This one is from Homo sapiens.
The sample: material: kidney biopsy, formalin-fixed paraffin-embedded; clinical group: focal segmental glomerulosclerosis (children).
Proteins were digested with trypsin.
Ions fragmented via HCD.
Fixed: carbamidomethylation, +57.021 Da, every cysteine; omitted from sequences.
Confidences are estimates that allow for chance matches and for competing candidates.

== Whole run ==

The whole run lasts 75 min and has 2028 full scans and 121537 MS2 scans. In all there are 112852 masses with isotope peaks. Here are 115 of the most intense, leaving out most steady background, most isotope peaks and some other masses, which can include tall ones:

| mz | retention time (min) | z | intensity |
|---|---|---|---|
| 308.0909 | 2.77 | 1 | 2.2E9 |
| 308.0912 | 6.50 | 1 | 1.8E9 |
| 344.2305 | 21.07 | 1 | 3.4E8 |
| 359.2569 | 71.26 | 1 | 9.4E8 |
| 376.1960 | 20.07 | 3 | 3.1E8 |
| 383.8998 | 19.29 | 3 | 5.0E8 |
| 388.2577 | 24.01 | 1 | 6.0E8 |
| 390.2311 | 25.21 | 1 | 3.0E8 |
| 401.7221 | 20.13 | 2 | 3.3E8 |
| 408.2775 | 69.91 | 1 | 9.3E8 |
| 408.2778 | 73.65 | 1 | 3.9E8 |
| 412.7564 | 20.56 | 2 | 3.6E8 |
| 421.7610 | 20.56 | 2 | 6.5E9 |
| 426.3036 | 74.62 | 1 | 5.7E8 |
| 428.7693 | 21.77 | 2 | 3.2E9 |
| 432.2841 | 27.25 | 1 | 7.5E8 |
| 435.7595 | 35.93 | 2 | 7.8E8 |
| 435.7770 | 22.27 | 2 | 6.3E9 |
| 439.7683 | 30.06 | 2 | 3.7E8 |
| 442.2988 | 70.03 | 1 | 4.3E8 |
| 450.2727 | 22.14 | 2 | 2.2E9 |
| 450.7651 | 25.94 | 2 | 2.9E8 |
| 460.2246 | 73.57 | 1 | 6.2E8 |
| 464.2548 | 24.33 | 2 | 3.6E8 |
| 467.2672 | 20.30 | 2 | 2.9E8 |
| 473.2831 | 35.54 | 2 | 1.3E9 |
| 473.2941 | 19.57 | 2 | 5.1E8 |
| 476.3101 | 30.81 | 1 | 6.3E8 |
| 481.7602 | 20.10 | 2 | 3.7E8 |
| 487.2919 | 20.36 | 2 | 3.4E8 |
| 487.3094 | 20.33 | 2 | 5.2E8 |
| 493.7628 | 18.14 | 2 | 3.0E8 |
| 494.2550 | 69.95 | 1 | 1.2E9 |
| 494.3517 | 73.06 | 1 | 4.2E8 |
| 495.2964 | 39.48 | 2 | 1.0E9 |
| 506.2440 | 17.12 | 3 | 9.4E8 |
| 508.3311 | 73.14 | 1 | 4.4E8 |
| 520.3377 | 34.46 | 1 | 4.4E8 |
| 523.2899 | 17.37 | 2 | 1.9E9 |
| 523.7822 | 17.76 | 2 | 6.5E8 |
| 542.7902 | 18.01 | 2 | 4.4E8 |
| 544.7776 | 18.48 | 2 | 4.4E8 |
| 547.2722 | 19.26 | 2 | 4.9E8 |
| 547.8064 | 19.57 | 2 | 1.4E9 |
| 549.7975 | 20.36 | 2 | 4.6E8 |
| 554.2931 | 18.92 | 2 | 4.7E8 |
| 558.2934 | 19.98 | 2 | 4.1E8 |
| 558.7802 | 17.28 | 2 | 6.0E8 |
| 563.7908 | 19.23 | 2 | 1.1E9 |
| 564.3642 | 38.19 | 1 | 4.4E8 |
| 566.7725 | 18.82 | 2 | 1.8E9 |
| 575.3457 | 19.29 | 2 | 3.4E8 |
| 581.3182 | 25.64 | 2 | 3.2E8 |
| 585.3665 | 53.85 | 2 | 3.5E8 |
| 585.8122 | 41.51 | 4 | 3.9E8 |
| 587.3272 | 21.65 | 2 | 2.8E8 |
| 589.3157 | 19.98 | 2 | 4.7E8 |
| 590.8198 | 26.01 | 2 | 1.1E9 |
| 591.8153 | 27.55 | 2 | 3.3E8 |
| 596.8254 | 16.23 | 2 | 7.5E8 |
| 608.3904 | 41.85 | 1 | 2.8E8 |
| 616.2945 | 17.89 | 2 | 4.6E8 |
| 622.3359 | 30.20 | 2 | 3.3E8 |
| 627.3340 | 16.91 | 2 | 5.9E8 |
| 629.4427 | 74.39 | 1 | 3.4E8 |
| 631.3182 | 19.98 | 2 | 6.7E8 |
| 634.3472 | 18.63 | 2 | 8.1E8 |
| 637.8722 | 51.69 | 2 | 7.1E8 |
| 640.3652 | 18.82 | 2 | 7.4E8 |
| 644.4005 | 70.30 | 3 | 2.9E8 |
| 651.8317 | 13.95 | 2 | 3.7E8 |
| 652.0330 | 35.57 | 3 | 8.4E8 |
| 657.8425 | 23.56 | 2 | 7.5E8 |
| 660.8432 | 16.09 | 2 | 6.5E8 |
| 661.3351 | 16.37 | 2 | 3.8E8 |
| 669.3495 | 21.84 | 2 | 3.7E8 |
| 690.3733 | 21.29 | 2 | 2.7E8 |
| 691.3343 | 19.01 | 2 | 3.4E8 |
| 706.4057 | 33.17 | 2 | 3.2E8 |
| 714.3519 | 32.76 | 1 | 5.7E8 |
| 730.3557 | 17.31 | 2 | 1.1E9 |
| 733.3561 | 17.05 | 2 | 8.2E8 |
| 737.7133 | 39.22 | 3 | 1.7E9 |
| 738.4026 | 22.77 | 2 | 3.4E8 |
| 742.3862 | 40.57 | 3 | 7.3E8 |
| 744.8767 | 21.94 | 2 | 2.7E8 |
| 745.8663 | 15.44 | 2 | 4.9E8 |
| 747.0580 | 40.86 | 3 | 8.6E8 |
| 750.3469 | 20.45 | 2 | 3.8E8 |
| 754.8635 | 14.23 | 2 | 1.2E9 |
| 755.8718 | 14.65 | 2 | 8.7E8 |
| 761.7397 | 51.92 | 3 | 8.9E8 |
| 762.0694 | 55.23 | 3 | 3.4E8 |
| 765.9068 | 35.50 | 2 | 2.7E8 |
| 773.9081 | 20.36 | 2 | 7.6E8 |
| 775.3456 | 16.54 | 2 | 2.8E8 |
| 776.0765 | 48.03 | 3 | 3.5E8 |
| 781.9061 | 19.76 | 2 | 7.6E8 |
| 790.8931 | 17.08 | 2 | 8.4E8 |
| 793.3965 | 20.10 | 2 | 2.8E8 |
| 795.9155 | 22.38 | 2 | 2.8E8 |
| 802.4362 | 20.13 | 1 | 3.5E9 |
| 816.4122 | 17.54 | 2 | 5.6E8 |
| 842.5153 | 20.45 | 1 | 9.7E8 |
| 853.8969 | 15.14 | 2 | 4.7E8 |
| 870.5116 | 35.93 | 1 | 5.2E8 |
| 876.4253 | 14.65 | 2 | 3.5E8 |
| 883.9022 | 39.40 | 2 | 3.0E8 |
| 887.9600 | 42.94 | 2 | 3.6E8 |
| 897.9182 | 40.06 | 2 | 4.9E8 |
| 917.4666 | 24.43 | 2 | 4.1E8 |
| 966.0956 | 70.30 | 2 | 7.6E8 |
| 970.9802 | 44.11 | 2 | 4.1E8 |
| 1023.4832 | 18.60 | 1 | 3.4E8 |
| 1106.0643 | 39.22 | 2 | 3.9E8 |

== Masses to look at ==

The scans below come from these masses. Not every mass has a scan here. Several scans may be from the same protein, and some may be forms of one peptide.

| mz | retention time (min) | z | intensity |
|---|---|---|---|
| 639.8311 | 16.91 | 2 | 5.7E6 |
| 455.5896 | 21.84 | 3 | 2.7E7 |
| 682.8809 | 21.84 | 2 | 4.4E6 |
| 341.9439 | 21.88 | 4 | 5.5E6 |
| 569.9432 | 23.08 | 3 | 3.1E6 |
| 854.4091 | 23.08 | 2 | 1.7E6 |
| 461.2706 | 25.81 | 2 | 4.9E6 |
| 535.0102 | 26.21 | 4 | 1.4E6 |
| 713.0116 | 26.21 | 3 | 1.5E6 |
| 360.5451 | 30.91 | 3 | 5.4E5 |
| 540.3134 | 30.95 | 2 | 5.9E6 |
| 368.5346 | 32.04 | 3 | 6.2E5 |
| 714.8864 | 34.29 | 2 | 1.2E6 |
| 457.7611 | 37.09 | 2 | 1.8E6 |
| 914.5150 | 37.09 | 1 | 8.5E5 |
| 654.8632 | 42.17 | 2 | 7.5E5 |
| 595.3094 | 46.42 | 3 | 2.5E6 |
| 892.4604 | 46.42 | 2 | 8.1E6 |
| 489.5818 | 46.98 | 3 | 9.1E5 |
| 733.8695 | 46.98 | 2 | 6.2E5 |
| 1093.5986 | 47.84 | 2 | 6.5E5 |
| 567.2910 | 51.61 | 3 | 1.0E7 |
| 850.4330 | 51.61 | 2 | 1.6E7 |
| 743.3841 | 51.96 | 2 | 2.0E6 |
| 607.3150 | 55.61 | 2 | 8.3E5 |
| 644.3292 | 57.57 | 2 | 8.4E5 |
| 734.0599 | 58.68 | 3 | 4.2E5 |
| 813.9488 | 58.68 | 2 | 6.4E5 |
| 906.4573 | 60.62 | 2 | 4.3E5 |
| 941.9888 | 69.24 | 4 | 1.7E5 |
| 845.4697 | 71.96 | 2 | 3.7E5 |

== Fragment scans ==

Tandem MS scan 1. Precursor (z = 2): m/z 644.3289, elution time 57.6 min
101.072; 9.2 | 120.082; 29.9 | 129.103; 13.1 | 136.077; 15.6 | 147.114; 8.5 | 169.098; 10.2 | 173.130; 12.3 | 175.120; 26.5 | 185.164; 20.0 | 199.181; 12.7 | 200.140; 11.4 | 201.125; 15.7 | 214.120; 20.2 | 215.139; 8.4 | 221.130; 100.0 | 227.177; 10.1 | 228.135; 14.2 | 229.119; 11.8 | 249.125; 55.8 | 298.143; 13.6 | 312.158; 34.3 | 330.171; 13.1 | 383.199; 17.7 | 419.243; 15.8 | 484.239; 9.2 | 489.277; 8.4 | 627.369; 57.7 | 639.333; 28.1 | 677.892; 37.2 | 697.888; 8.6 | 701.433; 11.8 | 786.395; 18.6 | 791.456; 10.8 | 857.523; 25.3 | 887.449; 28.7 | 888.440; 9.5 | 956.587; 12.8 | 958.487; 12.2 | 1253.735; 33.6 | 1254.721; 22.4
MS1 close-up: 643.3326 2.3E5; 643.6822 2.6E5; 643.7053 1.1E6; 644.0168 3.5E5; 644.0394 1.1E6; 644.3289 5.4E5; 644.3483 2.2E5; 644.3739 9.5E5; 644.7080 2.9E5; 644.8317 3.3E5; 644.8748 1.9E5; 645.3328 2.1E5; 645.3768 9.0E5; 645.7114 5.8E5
Plausible peptides:
#1 (fo)-TVTATFGYPFR, 0.85
From: Synaptophysin-like protein 1 (SYPL1, Q16563)
Ion assignments: {"312.158": "b3-H2O", "120.082": "imm(F)", "887.449": "y7", "639.333": "y5", "175.120": "y1", "786.395": "y6", "383.199": "b4-H2O", "419.243": "y3", "201.125": "a2", "136.077": "imm(Y)", "330.171": "b3", "958.487": "y8", "229.119": "b2", "484.239": "b5-H2O"}

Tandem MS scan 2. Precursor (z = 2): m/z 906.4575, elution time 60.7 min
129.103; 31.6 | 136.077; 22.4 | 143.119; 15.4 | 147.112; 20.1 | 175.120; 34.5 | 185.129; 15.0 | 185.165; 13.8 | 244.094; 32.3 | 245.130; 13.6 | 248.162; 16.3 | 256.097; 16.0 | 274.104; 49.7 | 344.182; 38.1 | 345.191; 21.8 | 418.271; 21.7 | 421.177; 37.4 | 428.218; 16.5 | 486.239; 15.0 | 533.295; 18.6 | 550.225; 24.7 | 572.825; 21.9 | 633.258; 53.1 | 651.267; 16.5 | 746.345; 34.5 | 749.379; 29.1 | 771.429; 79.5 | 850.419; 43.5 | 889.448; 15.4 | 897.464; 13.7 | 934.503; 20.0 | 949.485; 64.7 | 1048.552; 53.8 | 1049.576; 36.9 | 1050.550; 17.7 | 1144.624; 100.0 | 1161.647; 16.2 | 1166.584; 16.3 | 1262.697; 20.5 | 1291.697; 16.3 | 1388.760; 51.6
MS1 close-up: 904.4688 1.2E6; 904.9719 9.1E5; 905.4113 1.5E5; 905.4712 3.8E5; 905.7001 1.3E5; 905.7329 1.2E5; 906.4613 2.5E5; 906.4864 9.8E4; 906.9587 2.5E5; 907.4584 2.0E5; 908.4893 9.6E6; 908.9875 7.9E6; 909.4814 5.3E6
Plausible peptides:
#1 (fo)-STGFETLVVTSEDGITK, 0.85
From: Enoyl-CoA delta isomerase 2 (ECI2, O75521)
Ion assignments: {"1144.624": "y11-NH3", "949.485": "y9", "1048.552": "y10", "633.258": "b6-H2O", "274.104": "b3", "850.419": "y8", "344.182": "int ETL", "421.177": "b4", "746.345": "b7-H2O", "129.103": "y1-H2O", "749.379": "y7", "550.225": "b5", "418.271": "y4", "1262.697": "y12", "147.112": "y1", "533.295": "y5", "651.267": "b6", "248.162": "y2", "1161.647": "y11", "256.097": "b3-H2O", "897.464": "precursor-H2O++"}

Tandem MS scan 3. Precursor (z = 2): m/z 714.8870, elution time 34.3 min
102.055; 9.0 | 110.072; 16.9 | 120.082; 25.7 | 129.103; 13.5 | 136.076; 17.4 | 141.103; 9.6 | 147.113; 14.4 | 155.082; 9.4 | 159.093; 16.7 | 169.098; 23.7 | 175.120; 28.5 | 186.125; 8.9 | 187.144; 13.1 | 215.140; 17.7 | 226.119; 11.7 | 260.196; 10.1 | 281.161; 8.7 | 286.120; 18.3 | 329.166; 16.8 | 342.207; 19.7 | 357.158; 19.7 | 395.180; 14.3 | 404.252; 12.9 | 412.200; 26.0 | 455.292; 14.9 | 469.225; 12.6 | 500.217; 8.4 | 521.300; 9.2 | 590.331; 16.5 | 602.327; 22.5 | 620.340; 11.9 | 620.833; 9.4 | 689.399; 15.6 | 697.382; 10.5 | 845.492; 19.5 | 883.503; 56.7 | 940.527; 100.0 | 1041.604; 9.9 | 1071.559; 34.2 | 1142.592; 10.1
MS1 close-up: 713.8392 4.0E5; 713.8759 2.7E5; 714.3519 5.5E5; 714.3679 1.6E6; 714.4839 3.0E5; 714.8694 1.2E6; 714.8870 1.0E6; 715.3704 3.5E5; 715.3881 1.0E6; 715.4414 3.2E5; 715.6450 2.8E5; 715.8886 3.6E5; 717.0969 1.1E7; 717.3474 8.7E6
Plausible peptides:
#1 ESNGPVK(fo)VWGSIK, 0.90
From: Superoxide dismutase [Cu-Zn] (SOD1, P00441)
Ion assignments: {"845.492": "y7", "159.093": "imm(W)", "590.331": "y5", "689.399": "y6", "147.113": "y1", "129.103": "y1-H2O", "404.252": "y4", "260.196": "y2", "1041.604": "y9", "521.300": "y9++", "102.055": "a1"}

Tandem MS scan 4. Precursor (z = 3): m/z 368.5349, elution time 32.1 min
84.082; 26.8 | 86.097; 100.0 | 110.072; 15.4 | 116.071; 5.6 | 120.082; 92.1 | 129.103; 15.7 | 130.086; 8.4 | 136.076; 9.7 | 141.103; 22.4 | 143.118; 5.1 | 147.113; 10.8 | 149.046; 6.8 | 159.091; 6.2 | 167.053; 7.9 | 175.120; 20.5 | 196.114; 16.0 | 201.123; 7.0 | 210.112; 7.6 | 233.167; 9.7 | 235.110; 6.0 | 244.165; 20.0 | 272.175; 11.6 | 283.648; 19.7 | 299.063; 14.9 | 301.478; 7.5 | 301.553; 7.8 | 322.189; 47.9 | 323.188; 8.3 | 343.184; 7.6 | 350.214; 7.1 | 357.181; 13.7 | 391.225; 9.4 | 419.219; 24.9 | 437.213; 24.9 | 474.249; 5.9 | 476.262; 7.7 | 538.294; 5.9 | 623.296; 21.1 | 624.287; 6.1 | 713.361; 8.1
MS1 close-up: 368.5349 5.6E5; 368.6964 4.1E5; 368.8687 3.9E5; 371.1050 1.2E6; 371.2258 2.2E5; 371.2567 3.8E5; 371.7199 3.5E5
Plausible peptides:
#1 (fo)-RPHFFFPK, 0.65
From: Clusterin (CLU, P10909), if the peptide is right
Ion assignments: {"120.082": "imm(F)", "84.082": "imm(K-NH3)", "419.219": "b3", "244.165": "y2", "283.648": "b4++", "129.103": "y1-H2O", "110.072": "imm(H)", "357.181": "b5++", "147.113": "y1", "391.225": "a3", "130.086": "y1-NH3", "713.361": "b5", "210.112": "b3++", "343.184": "y5++", "538.294": "y4"}

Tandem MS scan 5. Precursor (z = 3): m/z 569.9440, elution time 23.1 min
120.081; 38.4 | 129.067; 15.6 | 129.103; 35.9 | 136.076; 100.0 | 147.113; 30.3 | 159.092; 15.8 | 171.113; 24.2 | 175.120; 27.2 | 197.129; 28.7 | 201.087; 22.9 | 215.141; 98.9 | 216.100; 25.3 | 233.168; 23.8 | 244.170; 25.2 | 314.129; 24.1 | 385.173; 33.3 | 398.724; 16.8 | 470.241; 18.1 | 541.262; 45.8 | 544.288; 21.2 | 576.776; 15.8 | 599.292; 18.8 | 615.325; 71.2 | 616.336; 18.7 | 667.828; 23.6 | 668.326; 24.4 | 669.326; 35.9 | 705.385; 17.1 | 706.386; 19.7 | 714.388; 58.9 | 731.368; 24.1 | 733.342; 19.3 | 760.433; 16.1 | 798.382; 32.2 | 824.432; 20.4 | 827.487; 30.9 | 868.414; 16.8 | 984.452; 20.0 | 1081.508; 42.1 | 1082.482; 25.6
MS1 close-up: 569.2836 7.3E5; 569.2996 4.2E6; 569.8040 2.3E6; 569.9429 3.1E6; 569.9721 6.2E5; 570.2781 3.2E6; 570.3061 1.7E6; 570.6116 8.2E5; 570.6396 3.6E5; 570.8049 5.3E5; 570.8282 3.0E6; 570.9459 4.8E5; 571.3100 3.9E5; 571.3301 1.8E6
Plausible peptides:
#1 EIPTDAPWEAQHADK, 0.99
From: Amine oxidase [flavin-containing] A (MAOA, P21397)
Ion assignments: {"215.141": "a2", "541.262": "y9++", "1081.508": "y9", "129.103": "y1-H2O", "669.326": "y6", "385.173": "int PTDA", "798.382": "y7", "147.113": "y1", "984.452": "y8", "733.342": "y13++", "470.241": "y4", "576.776": "y10++", "159.092": "imm(W)"}

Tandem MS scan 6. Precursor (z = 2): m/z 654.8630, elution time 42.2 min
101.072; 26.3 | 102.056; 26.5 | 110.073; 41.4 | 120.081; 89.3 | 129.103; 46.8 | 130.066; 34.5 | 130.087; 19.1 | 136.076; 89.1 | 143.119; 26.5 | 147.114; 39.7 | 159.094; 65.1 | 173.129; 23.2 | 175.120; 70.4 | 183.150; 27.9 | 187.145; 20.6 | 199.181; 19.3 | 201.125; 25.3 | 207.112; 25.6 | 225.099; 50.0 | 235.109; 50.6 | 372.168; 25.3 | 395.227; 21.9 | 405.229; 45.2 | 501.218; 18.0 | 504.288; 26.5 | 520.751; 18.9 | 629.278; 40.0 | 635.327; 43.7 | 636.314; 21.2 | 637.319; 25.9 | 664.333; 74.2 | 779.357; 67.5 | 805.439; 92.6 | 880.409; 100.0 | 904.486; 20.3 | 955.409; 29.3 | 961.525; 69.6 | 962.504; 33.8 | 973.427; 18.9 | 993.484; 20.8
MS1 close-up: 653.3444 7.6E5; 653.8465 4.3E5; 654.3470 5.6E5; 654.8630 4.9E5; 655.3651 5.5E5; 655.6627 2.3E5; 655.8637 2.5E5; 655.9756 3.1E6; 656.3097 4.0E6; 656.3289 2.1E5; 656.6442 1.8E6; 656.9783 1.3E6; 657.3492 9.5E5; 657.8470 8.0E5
Plausible peptides:
#1 YAIGVGLAFQNR, 0.99
From: Integrin alpha-X (ITGAX, P20702)
Ion assignments: {"805.439": "y7", "120.081": "imm(F)", "136.076": "imm(Y)", "175.120": "y1", "961.525": "y9", "235.109": "b2", "635.327": "y5", "504.288": "b5", "101.072": "imm(Q)", "207.112": "a2"}

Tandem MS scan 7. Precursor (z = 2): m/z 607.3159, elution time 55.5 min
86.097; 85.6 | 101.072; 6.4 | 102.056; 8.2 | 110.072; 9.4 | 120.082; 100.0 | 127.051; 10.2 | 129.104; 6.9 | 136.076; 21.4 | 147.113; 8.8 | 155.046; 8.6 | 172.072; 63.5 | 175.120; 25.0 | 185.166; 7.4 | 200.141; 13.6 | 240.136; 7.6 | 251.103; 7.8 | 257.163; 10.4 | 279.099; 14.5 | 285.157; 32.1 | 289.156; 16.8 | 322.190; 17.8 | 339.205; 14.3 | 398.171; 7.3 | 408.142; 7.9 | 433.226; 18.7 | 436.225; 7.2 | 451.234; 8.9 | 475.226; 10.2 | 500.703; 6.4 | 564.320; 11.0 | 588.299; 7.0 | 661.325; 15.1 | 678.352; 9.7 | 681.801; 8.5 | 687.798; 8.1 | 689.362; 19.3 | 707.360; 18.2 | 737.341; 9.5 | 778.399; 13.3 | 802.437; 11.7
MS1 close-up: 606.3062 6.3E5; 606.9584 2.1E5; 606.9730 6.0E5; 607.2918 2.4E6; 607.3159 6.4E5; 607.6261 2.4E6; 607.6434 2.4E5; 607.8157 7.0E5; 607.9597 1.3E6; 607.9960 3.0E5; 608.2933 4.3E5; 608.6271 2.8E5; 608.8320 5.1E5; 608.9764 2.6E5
Plausible peptides:
#1 (fo)-IFFAGTETATK, 0.40
From: Amine oxidase [flavin-containing] A (MAOA, P21397), if the peptide is right
Ion assignments: {"120.082": "imm(F)", "86.097": "imm(L/I)", "707.360": "y7", "289.156": "b2", "778.399": "y8", "147.113": "y1", "102.056": "imm(E)", "436.225": "b3", "129.104": "y1-H2O"}

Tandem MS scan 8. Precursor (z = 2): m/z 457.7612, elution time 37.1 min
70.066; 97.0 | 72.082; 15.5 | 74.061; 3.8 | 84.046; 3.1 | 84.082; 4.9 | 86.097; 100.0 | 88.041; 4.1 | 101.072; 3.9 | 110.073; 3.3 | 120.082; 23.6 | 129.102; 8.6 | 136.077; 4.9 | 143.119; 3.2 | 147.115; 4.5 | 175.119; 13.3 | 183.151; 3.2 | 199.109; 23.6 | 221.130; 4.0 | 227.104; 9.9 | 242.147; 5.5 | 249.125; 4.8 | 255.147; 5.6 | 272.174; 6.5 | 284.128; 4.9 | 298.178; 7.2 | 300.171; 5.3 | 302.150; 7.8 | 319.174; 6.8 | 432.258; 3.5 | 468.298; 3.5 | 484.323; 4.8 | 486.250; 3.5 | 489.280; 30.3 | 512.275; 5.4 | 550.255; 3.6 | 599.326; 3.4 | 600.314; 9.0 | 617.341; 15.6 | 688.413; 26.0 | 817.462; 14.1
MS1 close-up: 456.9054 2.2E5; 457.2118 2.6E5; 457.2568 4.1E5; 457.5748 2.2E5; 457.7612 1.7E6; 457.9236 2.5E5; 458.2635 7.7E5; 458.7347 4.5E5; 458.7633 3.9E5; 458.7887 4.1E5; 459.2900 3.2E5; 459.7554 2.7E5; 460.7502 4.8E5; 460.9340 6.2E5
Plausible peptides:
#1 (fo)-GVLQGLSGR, 0.85
From: EMILIN-1 (EMILIN1, Q9Y6C2)
Ion assignments: {"86.097": "imm(L/I)", "489.280": "y5", "617.341": "y6", "72.082": "imm(V)", "175.119": "y1", "600.314": "y6-NH3", "302.150": "y3-NH3", "298.178": "b3", "319.174": "y3", "300.171": "y6-H2O++", "101.072": "imm(Q)", "432.258": "y4", "599.326": "y6-H2O", "84.046": "imm(Q-NH3)"}

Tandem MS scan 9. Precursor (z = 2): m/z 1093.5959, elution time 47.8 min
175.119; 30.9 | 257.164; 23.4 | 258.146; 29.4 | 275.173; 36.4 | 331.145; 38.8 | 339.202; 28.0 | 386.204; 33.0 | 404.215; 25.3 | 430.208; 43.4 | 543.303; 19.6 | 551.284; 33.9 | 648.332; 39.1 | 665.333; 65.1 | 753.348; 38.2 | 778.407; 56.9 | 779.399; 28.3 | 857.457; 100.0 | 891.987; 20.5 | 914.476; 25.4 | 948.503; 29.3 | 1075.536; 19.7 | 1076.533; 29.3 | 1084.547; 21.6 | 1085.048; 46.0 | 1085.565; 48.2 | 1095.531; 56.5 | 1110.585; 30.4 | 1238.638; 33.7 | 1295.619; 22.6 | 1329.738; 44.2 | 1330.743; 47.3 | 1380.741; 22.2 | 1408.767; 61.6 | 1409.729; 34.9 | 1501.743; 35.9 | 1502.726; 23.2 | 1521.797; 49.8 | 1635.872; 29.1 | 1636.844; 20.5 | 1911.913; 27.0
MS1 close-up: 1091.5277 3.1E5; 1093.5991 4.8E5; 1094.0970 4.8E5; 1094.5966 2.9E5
Plausible peptides:
#1 AVCVLK(me)GDGPVQGIINFEQK, 0.70
#2 AVCVLKGD(me)GPVQGIINFEQK, 0.15
From: Superoxide dismutase [Cu-Zn] (SOD1, P00441)
Ion assignments, assuming the first: {"857.457": "b8", "665.333": "y5", "1408.767": "b14", "778.407": "y6", "1330.743": "y12 iso1", "1329.738": "y12", "430.208": "b4", "648.332": "b13++", "331.145": "b3", "275.173": "y2", "1501.743": "y14", "551.284": "y4", "1238.638": "b12", "386.204": "y3-H2O", "1110.585": "b11", "258.146": "y2-NH3", "948.503": "y8", "1635.872": "b16", "914.476": "b9", "404.215": "y3", "891.987": "b17++", "543.303": "b5"}

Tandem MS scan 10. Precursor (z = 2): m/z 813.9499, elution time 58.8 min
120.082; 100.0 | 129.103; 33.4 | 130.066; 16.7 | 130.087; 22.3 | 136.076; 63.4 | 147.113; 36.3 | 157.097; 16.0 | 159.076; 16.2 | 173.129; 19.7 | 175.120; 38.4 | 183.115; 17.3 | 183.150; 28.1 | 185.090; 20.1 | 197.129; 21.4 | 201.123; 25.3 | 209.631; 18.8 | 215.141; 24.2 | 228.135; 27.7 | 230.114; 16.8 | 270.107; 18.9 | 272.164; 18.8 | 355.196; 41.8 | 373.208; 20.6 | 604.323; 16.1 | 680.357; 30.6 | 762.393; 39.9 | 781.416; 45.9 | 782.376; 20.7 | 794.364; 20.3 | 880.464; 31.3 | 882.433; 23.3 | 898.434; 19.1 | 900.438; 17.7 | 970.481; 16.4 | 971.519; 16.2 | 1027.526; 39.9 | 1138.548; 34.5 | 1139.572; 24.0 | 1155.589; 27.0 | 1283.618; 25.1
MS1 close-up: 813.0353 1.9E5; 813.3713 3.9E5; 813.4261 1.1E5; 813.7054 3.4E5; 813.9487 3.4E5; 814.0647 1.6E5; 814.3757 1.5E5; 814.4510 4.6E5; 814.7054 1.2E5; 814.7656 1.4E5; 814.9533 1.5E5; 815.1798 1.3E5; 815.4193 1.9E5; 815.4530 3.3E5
Plausible peptides:
#1 SALTVQFVTGSFIEK, 0.99
From: Ras-related protein Rap-2b (RAP2B, P61225)
Ion assignments: {"120.082": "imm(F)", "781.416": "y7", "355.196": "b4-H2O", "1027.526": "y9", "147.113": "y1", "129.103": "y1-H2O", "880.464": "y8", "680.357": "y6", "1155.589": "y10", "130.087": "y1-NH3", "373.208": "b4", "272.164": "b3", "159.076": "b2"}

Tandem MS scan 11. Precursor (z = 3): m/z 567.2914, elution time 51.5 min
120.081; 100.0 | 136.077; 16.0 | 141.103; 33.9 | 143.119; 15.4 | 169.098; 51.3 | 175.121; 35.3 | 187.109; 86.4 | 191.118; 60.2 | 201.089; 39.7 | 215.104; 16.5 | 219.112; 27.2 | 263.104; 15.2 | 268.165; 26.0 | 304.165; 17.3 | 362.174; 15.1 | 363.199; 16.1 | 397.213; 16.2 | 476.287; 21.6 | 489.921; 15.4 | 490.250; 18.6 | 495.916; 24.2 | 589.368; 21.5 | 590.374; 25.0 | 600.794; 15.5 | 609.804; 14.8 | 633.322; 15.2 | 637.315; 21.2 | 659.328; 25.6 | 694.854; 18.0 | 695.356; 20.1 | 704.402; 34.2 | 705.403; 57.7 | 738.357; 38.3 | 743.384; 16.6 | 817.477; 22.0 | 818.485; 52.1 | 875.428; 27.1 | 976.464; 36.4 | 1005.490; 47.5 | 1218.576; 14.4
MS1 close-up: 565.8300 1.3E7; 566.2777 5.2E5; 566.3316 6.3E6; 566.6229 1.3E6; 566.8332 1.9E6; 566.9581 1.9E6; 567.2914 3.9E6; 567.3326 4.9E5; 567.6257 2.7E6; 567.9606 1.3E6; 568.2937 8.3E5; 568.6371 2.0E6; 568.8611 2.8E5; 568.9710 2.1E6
Plausible peptides:
#1 DVPAVEITHTFWER, 0.99
From: Amine oxidase [flavin-containing] A (MAOA, P21397)
Ion assignments: {"120.081": "imm(F)", "187.109": "a2", "169.098": "int PA", "738.357": "y5", "976.464": "y7", "175.121": "y1", "141.103": "int PA-CO", "875.428": "y6", "659.328": "y10++", "637.315": "y4", "695.356": "y11++ iso1", "490.250": "y3", "694.854": "y11++", "304.165": "y2", "743.384": "y12++", "215.104": "b2", "397.213": "int PAVE", "600.794": "y9-H2O++", "609.804": "y9++", "1218.576": "y9"}
Likely interfering peptide: EAILDIITSR (2+, m/z 565.83): b2 201.089, y3 363.199, y4 476.287, y5 589.368, y6 704.402

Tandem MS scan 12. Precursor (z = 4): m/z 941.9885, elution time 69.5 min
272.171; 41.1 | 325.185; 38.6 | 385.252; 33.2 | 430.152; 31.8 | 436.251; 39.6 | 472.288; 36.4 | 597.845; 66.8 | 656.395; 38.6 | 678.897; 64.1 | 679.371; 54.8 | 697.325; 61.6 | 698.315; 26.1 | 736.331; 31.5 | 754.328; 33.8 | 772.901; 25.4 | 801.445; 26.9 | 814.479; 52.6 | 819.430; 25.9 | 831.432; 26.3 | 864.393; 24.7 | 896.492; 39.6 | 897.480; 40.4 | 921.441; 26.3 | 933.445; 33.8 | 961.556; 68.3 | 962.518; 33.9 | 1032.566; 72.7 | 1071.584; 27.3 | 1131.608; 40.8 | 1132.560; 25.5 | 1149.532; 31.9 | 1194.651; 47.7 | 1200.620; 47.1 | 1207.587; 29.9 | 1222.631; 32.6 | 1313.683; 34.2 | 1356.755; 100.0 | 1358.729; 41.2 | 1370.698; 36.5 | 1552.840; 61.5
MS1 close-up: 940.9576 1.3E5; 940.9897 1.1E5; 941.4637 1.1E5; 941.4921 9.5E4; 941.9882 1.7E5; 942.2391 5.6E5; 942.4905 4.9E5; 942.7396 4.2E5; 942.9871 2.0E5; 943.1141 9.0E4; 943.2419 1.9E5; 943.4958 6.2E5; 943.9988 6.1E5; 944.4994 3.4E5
Plausible peptides:
#1 DGQEGPIGPP(ox)GPQGEQGVEGAPAAPVPQVAFSAALSLPR, 0.35
From: EMILIN-1 (EMILIN1, Q9Y6C2), if the peptide is right
Ion assignments: {"1356.755": "y13", "1032.566": "y10", "961.556": "y9", "678.897": "y13++", "697.325": "b7", "814.479": "y8", "272.171": "y2", "436.251": "int PAAPV", "896.492": "y18++", "325.185": "int VPQ", "472.288": "y4", "754.328": "b8", "385.252": "y3", "1222.631": "y25-H2O++", "430.152": "b4", "736.331": "b8-H2O"}

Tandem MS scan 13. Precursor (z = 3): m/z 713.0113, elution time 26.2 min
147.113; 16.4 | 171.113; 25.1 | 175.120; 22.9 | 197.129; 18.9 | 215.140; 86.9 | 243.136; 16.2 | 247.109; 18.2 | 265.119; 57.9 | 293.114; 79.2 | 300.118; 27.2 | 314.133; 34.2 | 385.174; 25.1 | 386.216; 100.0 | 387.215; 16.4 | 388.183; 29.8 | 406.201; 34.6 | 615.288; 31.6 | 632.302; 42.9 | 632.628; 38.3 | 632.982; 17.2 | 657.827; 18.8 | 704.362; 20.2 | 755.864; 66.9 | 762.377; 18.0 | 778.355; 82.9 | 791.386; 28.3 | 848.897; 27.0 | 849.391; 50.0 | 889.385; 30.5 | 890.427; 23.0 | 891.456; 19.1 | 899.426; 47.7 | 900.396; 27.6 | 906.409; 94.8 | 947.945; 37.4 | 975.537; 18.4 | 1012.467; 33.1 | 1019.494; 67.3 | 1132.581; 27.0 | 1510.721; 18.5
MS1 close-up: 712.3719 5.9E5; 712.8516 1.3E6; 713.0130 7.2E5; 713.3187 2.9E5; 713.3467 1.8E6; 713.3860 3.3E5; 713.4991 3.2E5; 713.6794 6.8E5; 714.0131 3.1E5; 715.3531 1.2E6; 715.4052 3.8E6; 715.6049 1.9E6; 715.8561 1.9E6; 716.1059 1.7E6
Relative to scan 5, the neutral mass is about 429.20 Da heavier. Recurring here: that scan's y1. Shifted by that mass, divided by the ion's charge: that scan's y9 to 1510.721 (y12 here), y9++ to 755.864 (y12++ here), y10++ to 791.386 (y13++ here), y13++ to 947.945 (y16++ here).
Plausible peptides:
#1 EIPTDAPWEAQHADKWDK, 0.90
From: Amine oxidase [flavin-containing] A (MAOA, P21397)
Ion assignments: {"215.140": "a2", "755.864": "y12++", "899.426": "y15++", "632.302": "y16+++", "947.945": "y16++", "791.386": "y13++", "848.897": "y14++", "385.174": "int PTDA", "890.427": "y15-H2O++", "1510.721": "y12", "762.377": "y6", "147.113": "y1", "243.136": "b2"}
Likely interfering peptide: EYLLQYNDPNR (2+, m/z 712.85): y1 175.120, b2 293.114, y3 386.216, b3 406.201, y5 615.288, y6 778.355, y7 906.409, y8 1019.494, y9 1132.581

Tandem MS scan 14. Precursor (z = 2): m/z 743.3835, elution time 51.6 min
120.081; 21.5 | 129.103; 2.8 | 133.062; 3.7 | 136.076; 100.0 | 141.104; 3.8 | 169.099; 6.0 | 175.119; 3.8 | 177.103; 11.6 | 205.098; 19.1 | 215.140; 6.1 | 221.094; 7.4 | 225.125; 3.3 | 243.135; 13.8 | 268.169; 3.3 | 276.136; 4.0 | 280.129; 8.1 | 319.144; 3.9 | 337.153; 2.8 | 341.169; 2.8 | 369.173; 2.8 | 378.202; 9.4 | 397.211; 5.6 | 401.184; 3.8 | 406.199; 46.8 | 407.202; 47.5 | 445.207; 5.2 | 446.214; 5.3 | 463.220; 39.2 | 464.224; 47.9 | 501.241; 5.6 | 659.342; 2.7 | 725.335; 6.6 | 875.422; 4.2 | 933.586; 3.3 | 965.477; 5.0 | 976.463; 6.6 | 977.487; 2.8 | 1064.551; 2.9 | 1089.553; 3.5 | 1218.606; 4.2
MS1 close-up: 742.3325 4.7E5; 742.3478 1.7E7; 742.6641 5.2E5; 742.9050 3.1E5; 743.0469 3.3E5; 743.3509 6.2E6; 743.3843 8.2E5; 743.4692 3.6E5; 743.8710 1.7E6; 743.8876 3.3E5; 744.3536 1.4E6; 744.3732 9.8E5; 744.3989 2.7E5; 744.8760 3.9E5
Compared with scan 11, this peptide measures about 214.10 Da lighter. The peaks in common include that scan's y1, y6, y7 and y10++.
Plausible peptides:
#1 PAVEITHTFWER, 0.80
From: Amine oxidase [flavin-containing] A (MAOA, P21397), if the peptide is right
Ion assignments: {"120.081": "imm(F)", "976.463": "y7", "169.099": "b2", "397.211": "b4", "1218.606": "y9", "875.422": "y6", "175.119": "y1", "141.104": "a2", "1089.553": "y8", "268.169": "b3", "659.342": "y10++"}

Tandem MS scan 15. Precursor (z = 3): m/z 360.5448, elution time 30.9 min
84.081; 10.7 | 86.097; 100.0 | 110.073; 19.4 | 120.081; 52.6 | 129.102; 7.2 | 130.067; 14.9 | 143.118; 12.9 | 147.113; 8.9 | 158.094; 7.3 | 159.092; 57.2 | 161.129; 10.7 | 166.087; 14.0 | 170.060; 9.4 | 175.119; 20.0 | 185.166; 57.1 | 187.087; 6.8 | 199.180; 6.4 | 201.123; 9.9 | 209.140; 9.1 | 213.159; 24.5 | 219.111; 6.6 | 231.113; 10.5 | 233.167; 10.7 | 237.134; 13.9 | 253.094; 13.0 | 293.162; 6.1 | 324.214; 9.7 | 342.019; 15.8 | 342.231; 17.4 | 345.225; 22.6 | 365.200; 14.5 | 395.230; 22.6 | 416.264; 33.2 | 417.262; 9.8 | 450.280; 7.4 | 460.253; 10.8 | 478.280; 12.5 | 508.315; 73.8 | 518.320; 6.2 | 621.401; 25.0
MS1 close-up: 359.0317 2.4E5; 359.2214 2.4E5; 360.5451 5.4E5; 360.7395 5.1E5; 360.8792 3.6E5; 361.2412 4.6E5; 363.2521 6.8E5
Plausible peptides:
#1 HVAGLWAGLR, 0.99
From: EMILIN-1 (EMILIN1, Q9Y6C2)
Ion assignments: {"86.097": "imm(L/I)", "159.092": "imm(W)", "416.264": "y4", "345.225": "y3", "175.119": "y1", "110.073": "imm(H)", "365.200": "b4", "237.134": "b2", "478.280": "b5", "209.140": "a2", "158.094": "y1-NH3", "293.162": "y5-NH3++"}

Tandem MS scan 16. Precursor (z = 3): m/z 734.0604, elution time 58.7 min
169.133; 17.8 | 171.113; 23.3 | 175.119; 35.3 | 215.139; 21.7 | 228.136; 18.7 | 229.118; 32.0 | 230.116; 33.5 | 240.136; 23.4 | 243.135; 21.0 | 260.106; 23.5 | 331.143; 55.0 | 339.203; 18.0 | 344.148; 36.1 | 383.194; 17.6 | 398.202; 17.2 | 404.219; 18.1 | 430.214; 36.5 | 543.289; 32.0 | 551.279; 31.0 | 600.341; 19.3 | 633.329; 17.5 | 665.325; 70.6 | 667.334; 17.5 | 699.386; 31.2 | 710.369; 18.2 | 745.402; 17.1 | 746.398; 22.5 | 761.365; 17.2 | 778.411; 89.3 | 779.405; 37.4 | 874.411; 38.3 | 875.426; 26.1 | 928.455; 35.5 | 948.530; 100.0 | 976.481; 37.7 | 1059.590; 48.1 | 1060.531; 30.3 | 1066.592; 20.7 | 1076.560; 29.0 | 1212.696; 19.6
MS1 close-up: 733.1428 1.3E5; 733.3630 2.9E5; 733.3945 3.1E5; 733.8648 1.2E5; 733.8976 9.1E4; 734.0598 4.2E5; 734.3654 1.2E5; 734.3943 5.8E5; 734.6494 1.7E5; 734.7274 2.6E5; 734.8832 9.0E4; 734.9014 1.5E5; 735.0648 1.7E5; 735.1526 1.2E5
Plausible peptides: unassigned

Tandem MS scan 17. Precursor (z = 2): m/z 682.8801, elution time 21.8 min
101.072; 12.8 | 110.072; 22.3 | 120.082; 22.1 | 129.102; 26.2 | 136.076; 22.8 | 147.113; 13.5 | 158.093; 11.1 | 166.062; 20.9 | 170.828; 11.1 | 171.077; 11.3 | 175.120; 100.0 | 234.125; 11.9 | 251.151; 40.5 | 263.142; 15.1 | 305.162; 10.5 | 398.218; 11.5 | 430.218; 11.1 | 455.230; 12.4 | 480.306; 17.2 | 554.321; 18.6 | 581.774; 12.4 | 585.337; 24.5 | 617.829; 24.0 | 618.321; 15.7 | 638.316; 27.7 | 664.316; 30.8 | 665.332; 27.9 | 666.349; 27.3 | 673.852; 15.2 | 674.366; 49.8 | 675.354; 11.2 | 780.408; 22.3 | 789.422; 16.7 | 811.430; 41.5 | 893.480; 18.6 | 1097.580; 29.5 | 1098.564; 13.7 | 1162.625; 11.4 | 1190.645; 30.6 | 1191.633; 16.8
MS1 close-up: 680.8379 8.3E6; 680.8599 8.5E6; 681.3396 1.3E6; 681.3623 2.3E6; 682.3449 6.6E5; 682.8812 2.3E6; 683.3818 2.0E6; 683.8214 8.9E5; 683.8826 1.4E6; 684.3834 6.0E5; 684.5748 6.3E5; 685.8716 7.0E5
Plausible peptides:
#1 IHFRPELPAER, 0.99
From: Amine oxidase [flavin-containing] A (MAOA, P21397)
Ion assignments: {"175.120": "y1", "674.366": "precursor-NH3++", "811.430": "y7", "251.151": "b2", "1190.645": "b10", "1097.580": "y9-NH3", "585.337": "y5", "617.829": "y10-NH3++", "110.072": "imm(H)", "780.408": "b6", "120.082": "imm(F)", "554.321": "b4", "455.230": "y4-NH3", "398.218": "b3", "158.093": "y1-NH3"}

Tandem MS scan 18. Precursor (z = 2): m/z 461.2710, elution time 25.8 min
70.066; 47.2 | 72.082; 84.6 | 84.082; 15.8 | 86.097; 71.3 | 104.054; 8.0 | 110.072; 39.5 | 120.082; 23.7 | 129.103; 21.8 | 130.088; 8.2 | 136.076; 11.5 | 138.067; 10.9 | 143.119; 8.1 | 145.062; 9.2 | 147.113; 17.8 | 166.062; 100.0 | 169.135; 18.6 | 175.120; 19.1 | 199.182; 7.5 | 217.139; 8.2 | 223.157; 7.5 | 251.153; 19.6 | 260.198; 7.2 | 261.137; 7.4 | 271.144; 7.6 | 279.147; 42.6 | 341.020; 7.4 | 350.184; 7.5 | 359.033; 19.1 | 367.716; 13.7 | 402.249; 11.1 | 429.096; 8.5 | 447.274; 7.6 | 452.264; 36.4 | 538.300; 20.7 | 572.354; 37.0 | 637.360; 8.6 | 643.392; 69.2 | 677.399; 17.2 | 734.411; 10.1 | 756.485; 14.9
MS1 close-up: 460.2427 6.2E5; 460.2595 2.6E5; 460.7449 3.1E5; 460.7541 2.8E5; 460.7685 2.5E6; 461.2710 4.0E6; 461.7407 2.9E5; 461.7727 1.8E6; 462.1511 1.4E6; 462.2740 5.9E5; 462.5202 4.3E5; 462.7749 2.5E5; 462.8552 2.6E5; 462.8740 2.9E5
Plausible peptides:
#1 (fo)-HLAGLAVGR, 0.85
From: EMILIN-1 (EMILIN1, Q9Y6C2)
Ion assignments: {"166.062": "b1", "72.082": "imm(V)", "86.097": "imm(L/I)", "643.392": "y7", "279.147": "b2", "110.072": "imm(H)", "572.354": "y6", "452.264": "precursor-H2O++", "251.153": "a2", "175.120": "y1", "756.485": "y8", "402.249": "y4", "138.067": "a1", "350.184": "b3", "261.137": "b2-H2O"}

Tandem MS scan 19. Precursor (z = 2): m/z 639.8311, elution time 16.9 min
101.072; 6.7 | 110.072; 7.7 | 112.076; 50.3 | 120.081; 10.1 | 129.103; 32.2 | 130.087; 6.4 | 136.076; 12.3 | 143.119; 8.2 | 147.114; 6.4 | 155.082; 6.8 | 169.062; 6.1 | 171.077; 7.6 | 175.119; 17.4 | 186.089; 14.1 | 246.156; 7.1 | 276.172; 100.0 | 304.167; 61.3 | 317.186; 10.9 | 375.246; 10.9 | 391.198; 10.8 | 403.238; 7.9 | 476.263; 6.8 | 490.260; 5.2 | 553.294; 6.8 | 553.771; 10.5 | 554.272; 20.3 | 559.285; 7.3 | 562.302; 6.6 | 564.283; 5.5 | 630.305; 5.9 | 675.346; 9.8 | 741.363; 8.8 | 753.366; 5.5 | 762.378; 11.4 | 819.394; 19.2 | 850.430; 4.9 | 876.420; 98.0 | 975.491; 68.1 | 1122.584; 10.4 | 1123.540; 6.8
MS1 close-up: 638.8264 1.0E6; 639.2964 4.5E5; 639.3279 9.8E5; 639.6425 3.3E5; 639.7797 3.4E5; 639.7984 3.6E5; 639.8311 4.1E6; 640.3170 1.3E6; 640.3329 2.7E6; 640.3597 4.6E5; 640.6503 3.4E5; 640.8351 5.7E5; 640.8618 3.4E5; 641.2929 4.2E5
Plausible peptides:
#1 (fo)-KFVGGSGQVSER, 0.25
#2 K(fo)FVGGSGQVSER, 0.20
From: Amine oxidase [flavin-containing] A (MAOA, P21397) (or a close relative), if the peptide is right
Ion assignments, assuming the first: {"276.172": "a2", "876.420": "y9", "975.491": "b10", "304.167": "b2", "129.103": "a1", "819.394": "y8", "175.119": "y1", "186.089": "int GQ", "762.378": "y7", "375.246": "a3", "391.198": "y3", "120.081": "imm(F)", "675.346": "y6", "403.238": "b3", "101.072": "imm(Q)", "490.260": "y4"}

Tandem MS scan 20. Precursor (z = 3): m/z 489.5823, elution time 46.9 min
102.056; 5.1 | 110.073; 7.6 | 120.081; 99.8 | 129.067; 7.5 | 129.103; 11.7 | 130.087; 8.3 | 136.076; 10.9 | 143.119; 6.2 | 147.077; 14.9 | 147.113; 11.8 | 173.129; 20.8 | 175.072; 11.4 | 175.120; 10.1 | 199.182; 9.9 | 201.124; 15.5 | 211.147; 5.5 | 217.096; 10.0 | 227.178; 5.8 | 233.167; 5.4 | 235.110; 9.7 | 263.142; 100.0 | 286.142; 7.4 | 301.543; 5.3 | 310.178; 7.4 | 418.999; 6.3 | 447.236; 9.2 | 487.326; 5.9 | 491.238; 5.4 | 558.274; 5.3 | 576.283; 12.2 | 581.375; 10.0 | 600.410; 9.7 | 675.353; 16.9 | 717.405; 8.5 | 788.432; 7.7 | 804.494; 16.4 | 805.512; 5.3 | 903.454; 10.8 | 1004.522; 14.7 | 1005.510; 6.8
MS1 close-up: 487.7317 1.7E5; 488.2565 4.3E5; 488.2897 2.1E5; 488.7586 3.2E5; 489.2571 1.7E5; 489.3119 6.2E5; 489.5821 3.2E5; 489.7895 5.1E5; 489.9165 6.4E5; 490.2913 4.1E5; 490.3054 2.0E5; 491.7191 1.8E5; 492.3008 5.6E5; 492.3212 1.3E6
Plausible peptides:
#1 FDSLTDLVEHYK, 0.99
From: Tyrosine-protein phosphatase non-receptor type 11 (PTPN11, Q06124)
Ion assignments: {"120.081": "imm(F)", "173.129": "int SL-CO", "675.353": "y5", "201.124": "int SL", "147.077": "y2-NH3++", "1004.522": "y8", "576.283": "y4", "147.113": "y1", "129.103": "y1-H2O", "136.076": "imm(Y)", "903.454": "y7", "235.110": "a2", "447.236": "y3", "130.087": "y1-NH3", "788.432": "y6", "110.073": "imm(H)", "310.178": "y2", "558.274": "y4-H2O", "102.056": "imm(E)"}

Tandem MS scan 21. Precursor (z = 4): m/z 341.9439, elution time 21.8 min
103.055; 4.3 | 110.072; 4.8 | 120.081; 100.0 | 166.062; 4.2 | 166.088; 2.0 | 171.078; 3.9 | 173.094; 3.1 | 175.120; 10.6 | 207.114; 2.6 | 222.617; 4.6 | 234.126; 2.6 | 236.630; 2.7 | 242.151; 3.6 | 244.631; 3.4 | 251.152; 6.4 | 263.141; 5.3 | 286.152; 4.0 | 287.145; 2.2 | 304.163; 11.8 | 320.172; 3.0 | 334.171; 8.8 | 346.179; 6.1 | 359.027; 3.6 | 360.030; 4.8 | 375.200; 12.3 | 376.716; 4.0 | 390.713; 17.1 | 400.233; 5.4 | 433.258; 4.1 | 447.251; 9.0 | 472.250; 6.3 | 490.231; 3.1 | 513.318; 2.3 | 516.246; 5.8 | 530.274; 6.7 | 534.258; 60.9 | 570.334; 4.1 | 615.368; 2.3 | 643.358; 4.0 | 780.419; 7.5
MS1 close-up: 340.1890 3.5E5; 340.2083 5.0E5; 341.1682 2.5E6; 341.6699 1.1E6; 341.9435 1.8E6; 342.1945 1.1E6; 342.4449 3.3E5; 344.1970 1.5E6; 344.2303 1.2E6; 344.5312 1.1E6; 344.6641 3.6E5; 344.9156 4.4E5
The same neutral mass as scan 17, at another charge and at about the same time. Shared peaks include scan 17's b2, b6 and y1.
Plausible peptides:
#1 IHFRPELPAER, 0.99
From: Amine oxidase [flavin-containing] A (MAOA, P21397)
Ion assignments: {"120.081": "imm(F)", "390.713": "b6++", "375.200": "y3", "304.163": "y2", "175.120": "y1", "447.251": "b7++", "780.419": "b6", "530.274": "int FRPE", "251.152": "b2", "472.250": "y4", "110.072": "imm(H)", "286.152": "y2-H2O", "236.630": "y4++"}

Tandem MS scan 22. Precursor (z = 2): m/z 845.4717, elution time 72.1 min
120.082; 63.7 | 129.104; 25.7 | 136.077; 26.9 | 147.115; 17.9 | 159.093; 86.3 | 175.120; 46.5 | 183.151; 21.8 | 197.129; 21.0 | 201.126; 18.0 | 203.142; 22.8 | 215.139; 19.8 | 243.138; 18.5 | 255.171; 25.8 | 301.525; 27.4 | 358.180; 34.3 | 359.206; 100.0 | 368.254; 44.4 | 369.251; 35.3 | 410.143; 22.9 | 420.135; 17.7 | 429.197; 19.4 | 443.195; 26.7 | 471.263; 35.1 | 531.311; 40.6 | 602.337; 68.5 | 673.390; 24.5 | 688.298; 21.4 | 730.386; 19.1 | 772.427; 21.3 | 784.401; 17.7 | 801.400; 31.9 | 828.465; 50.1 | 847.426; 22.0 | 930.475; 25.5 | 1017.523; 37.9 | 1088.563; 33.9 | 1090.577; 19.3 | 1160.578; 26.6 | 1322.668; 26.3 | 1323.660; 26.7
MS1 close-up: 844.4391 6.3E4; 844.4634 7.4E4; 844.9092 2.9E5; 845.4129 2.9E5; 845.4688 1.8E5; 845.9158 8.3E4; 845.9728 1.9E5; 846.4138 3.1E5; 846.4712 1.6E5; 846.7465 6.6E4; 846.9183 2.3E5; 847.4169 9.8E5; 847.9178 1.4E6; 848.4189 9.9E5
Plausible peptides:
#1 (fo)-LLIYAASSLQSGVPSR, 0.90
From: Immunoglobulin kappa variable 1-39 (IGKV1-39, P01597) (or a close relative)
Ion assignments: {"359.206": "y3", "602.337": "y6", "175.120": "y1", "368.254": "b3", "531.311": "b4", "1017.523": "y10", "1088.563": "y11", "136.077": "imm(Y)", "1323.660": "y13 iso1", "1322.668": "y13", "255.171": "b2", "673.390": "b6", "730.386": "y7"}

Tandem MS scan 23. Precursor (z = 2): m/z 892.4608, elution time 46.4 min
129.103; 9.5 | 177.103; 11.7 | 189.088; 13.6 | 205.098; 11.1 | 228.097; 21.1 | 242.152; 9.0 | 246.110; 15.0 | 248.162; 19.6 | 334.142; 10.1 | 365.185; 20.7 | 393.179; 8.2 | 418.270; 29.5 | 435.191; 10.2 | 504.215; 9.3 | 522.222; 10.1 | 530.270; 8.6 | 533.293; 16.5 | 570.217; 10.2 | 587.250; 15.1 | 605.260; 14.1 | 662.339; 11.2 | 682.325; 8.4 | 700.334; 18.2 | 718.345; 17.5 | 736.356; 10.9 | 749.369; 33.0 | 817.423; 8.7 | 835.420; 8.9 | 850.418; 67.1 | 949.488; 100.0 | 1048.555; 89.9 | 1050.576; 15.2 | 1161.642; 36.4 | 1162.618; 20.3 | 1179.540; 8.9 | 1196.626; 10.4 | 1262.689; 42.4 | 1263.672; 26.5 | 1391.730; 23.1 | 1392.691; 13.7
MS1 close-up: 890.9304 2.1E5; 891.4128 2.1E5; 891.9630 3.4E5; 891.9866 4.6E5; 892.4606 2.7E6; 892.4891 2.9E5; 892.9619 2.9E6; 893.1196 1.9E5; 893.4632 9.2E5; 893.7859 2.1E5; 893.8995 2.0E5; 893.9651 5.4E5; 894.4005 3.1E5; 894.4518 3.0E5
Against scan 2, the neutral mass is about 27.99 Da lighter. The peaks in common include scan 2's y4, y5, y7, y8, y9, y10, y11 and y12. Shifted by that mass: that scan's b3 to 246.110, b4 to 393.179, b5 to 522.222.
Plausible peptides:
#1 STGFETLVVTSEDGITK, 0.99
From: Enoyl-CoA delta isomerase 2 (ECI2, O75521)
Ion assignments: {"949.488": "y9", "1048.555": "y10", "850.418": "y8", "1262.689": "y12", "1161.642": "y11", "749.369": "y7", "418.270": "y4", "1391.730": "y13", "228.097": "b3-H2O", "365.185": "a4", "248.162": "y2", "718.345": "b7-H2O", "533.293": "y5", "246.110": "b3", "605.260": "b6-H2O", "189.088": "b2", "177.103": "int GF-CO", "662.339": "y6", "205.098": "int GF", "736.356": "b7", "435.191": "int TGFE", "522.222": "b5", "334.142": "int GFE", "129.103": "y1-H2O", "504.215": "b5-H2O", "835.420": "b8", "393.179": "b4"}

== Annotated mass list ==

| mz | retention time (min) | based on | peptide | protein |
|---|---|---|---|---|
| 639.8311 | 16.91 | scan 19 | (fo)-KFVGGSGQVSER (only a guess) | MAOA (or a close relative), if the peptide is right |
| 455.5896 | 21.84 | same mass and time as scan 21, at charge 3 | IHFRPELPAER | MAOA |
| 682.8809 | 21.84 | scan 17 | IHFRPELPAER | MAOA |
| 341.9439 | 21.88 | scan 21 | IHFRPELPAER | MAOA |
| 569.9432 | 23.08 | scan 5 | EIPTDAPWEAQHADK | MAOA |
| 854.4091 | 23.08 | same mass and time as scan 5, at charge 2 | EIPTDAPWEAQHADK | MAOA |
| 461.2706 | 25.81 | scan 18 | (fo)-HLAGLAVGR | EMILIN1 |
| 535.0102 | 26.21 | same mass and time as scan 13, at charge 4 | EIPTDAPWEAQHADKWDK | MAOA |
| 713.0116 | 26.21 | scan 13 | EIPTDAPWEAQHADKWDK | MAOA |
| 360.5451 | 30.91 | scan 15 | HVAGLWAGLR | EMILIN1 |
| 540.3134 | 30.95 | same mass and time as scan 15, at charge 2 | HVAGLWAGLR | EMILIN1 |
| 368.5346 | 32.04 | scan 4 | (fo)-RPHFFFPK (uncertain) | CLU, if the peptide is right |
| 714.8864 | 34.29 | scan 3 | ESNGPVK(fo)VWGSIK | SOD1 |
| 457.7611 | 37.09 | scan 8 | (fo)-GVLQGLSGR | EMILIN1 |
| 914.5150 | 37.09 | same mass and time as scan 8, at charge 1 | (fo)-GVLQGLSGR | EMILIN1 |
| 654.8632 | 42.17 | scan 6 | YAIGVGLAFQNR | ITGAX |
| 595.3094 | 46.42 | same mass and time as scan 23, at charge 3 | STGFETLVVTSEDGITK | ECI2 |
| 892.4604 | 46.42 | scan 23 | STGFETLVVTSEDGITK | ECI2 |
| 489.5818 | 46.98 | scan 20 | FDSLTDLVEHYK | PTPN11 |
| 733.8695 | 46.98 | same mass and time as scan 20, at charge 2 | FDSLTDLVEHYK | PTPN11 |
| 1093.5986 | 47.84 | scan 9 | AVCVLK(me)GDGPVQGIINFEQK (site uncertain) | SOD1 |
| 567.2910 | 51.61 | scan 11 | DVPAVEITHTFWER | MAOA |
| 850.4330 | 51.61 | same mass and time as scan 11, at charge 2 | DVPAVEITHTFWER | MAOA |
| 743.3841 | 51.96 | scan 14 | PAVEITHTFWER (uncertain) | MAOA, if the peptide is right |
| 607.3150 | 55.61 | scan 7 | (fo)-IFFAGTETATK (only a guess) | MAOA, if the peptide is right |
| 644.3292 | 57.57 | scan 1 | (fo)-TVTATFGYPFR | SYPL1 |
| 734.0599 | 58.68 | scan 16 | unknown | - |
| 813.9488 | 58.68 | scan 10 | SALTVQFVTGSFIEK | RAP2B |
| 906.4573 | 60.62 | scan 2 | (fo)-STGFETLVVTSEDGITK | ECI2 |
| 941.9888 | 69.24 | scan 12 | DGQEGPIGPP(ox)GPQGEQGVEGAPAAPVPQVAFSAALSLPR (only a guess) | EMILIN1, if the peptide is right |
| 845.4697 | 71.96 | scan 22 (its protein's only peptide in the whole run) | (fo)-LLIYAASSLQSGVPSR | IGKV1-39 (or a close relative) (rests on one peptide) |

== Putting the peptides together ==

- Scans 3 and 9: 2 peptides of Superoxide dismutase [Cu-Zn] (SOD1, P00441). These scans cover residues 5-37 of its 154 residues.
- Scans 5, 11, 13, 17 and 21: 4 peptides of Amine oxidase [flavin-containing] A (MAOA, P21397). These scans cover residues 137-154, 281-291 and 480-493 of its 527 residues. Scans 7, 14 and 19 may belong here too.
- Scans 8, 15 and 18: 3 peptides of EMILIN-1 (EMILIN1, Q9Y6C2). These scans cover residues 197-205, 339-347 and 754-763 of its 1016 residues. Scan 12 may belong here too.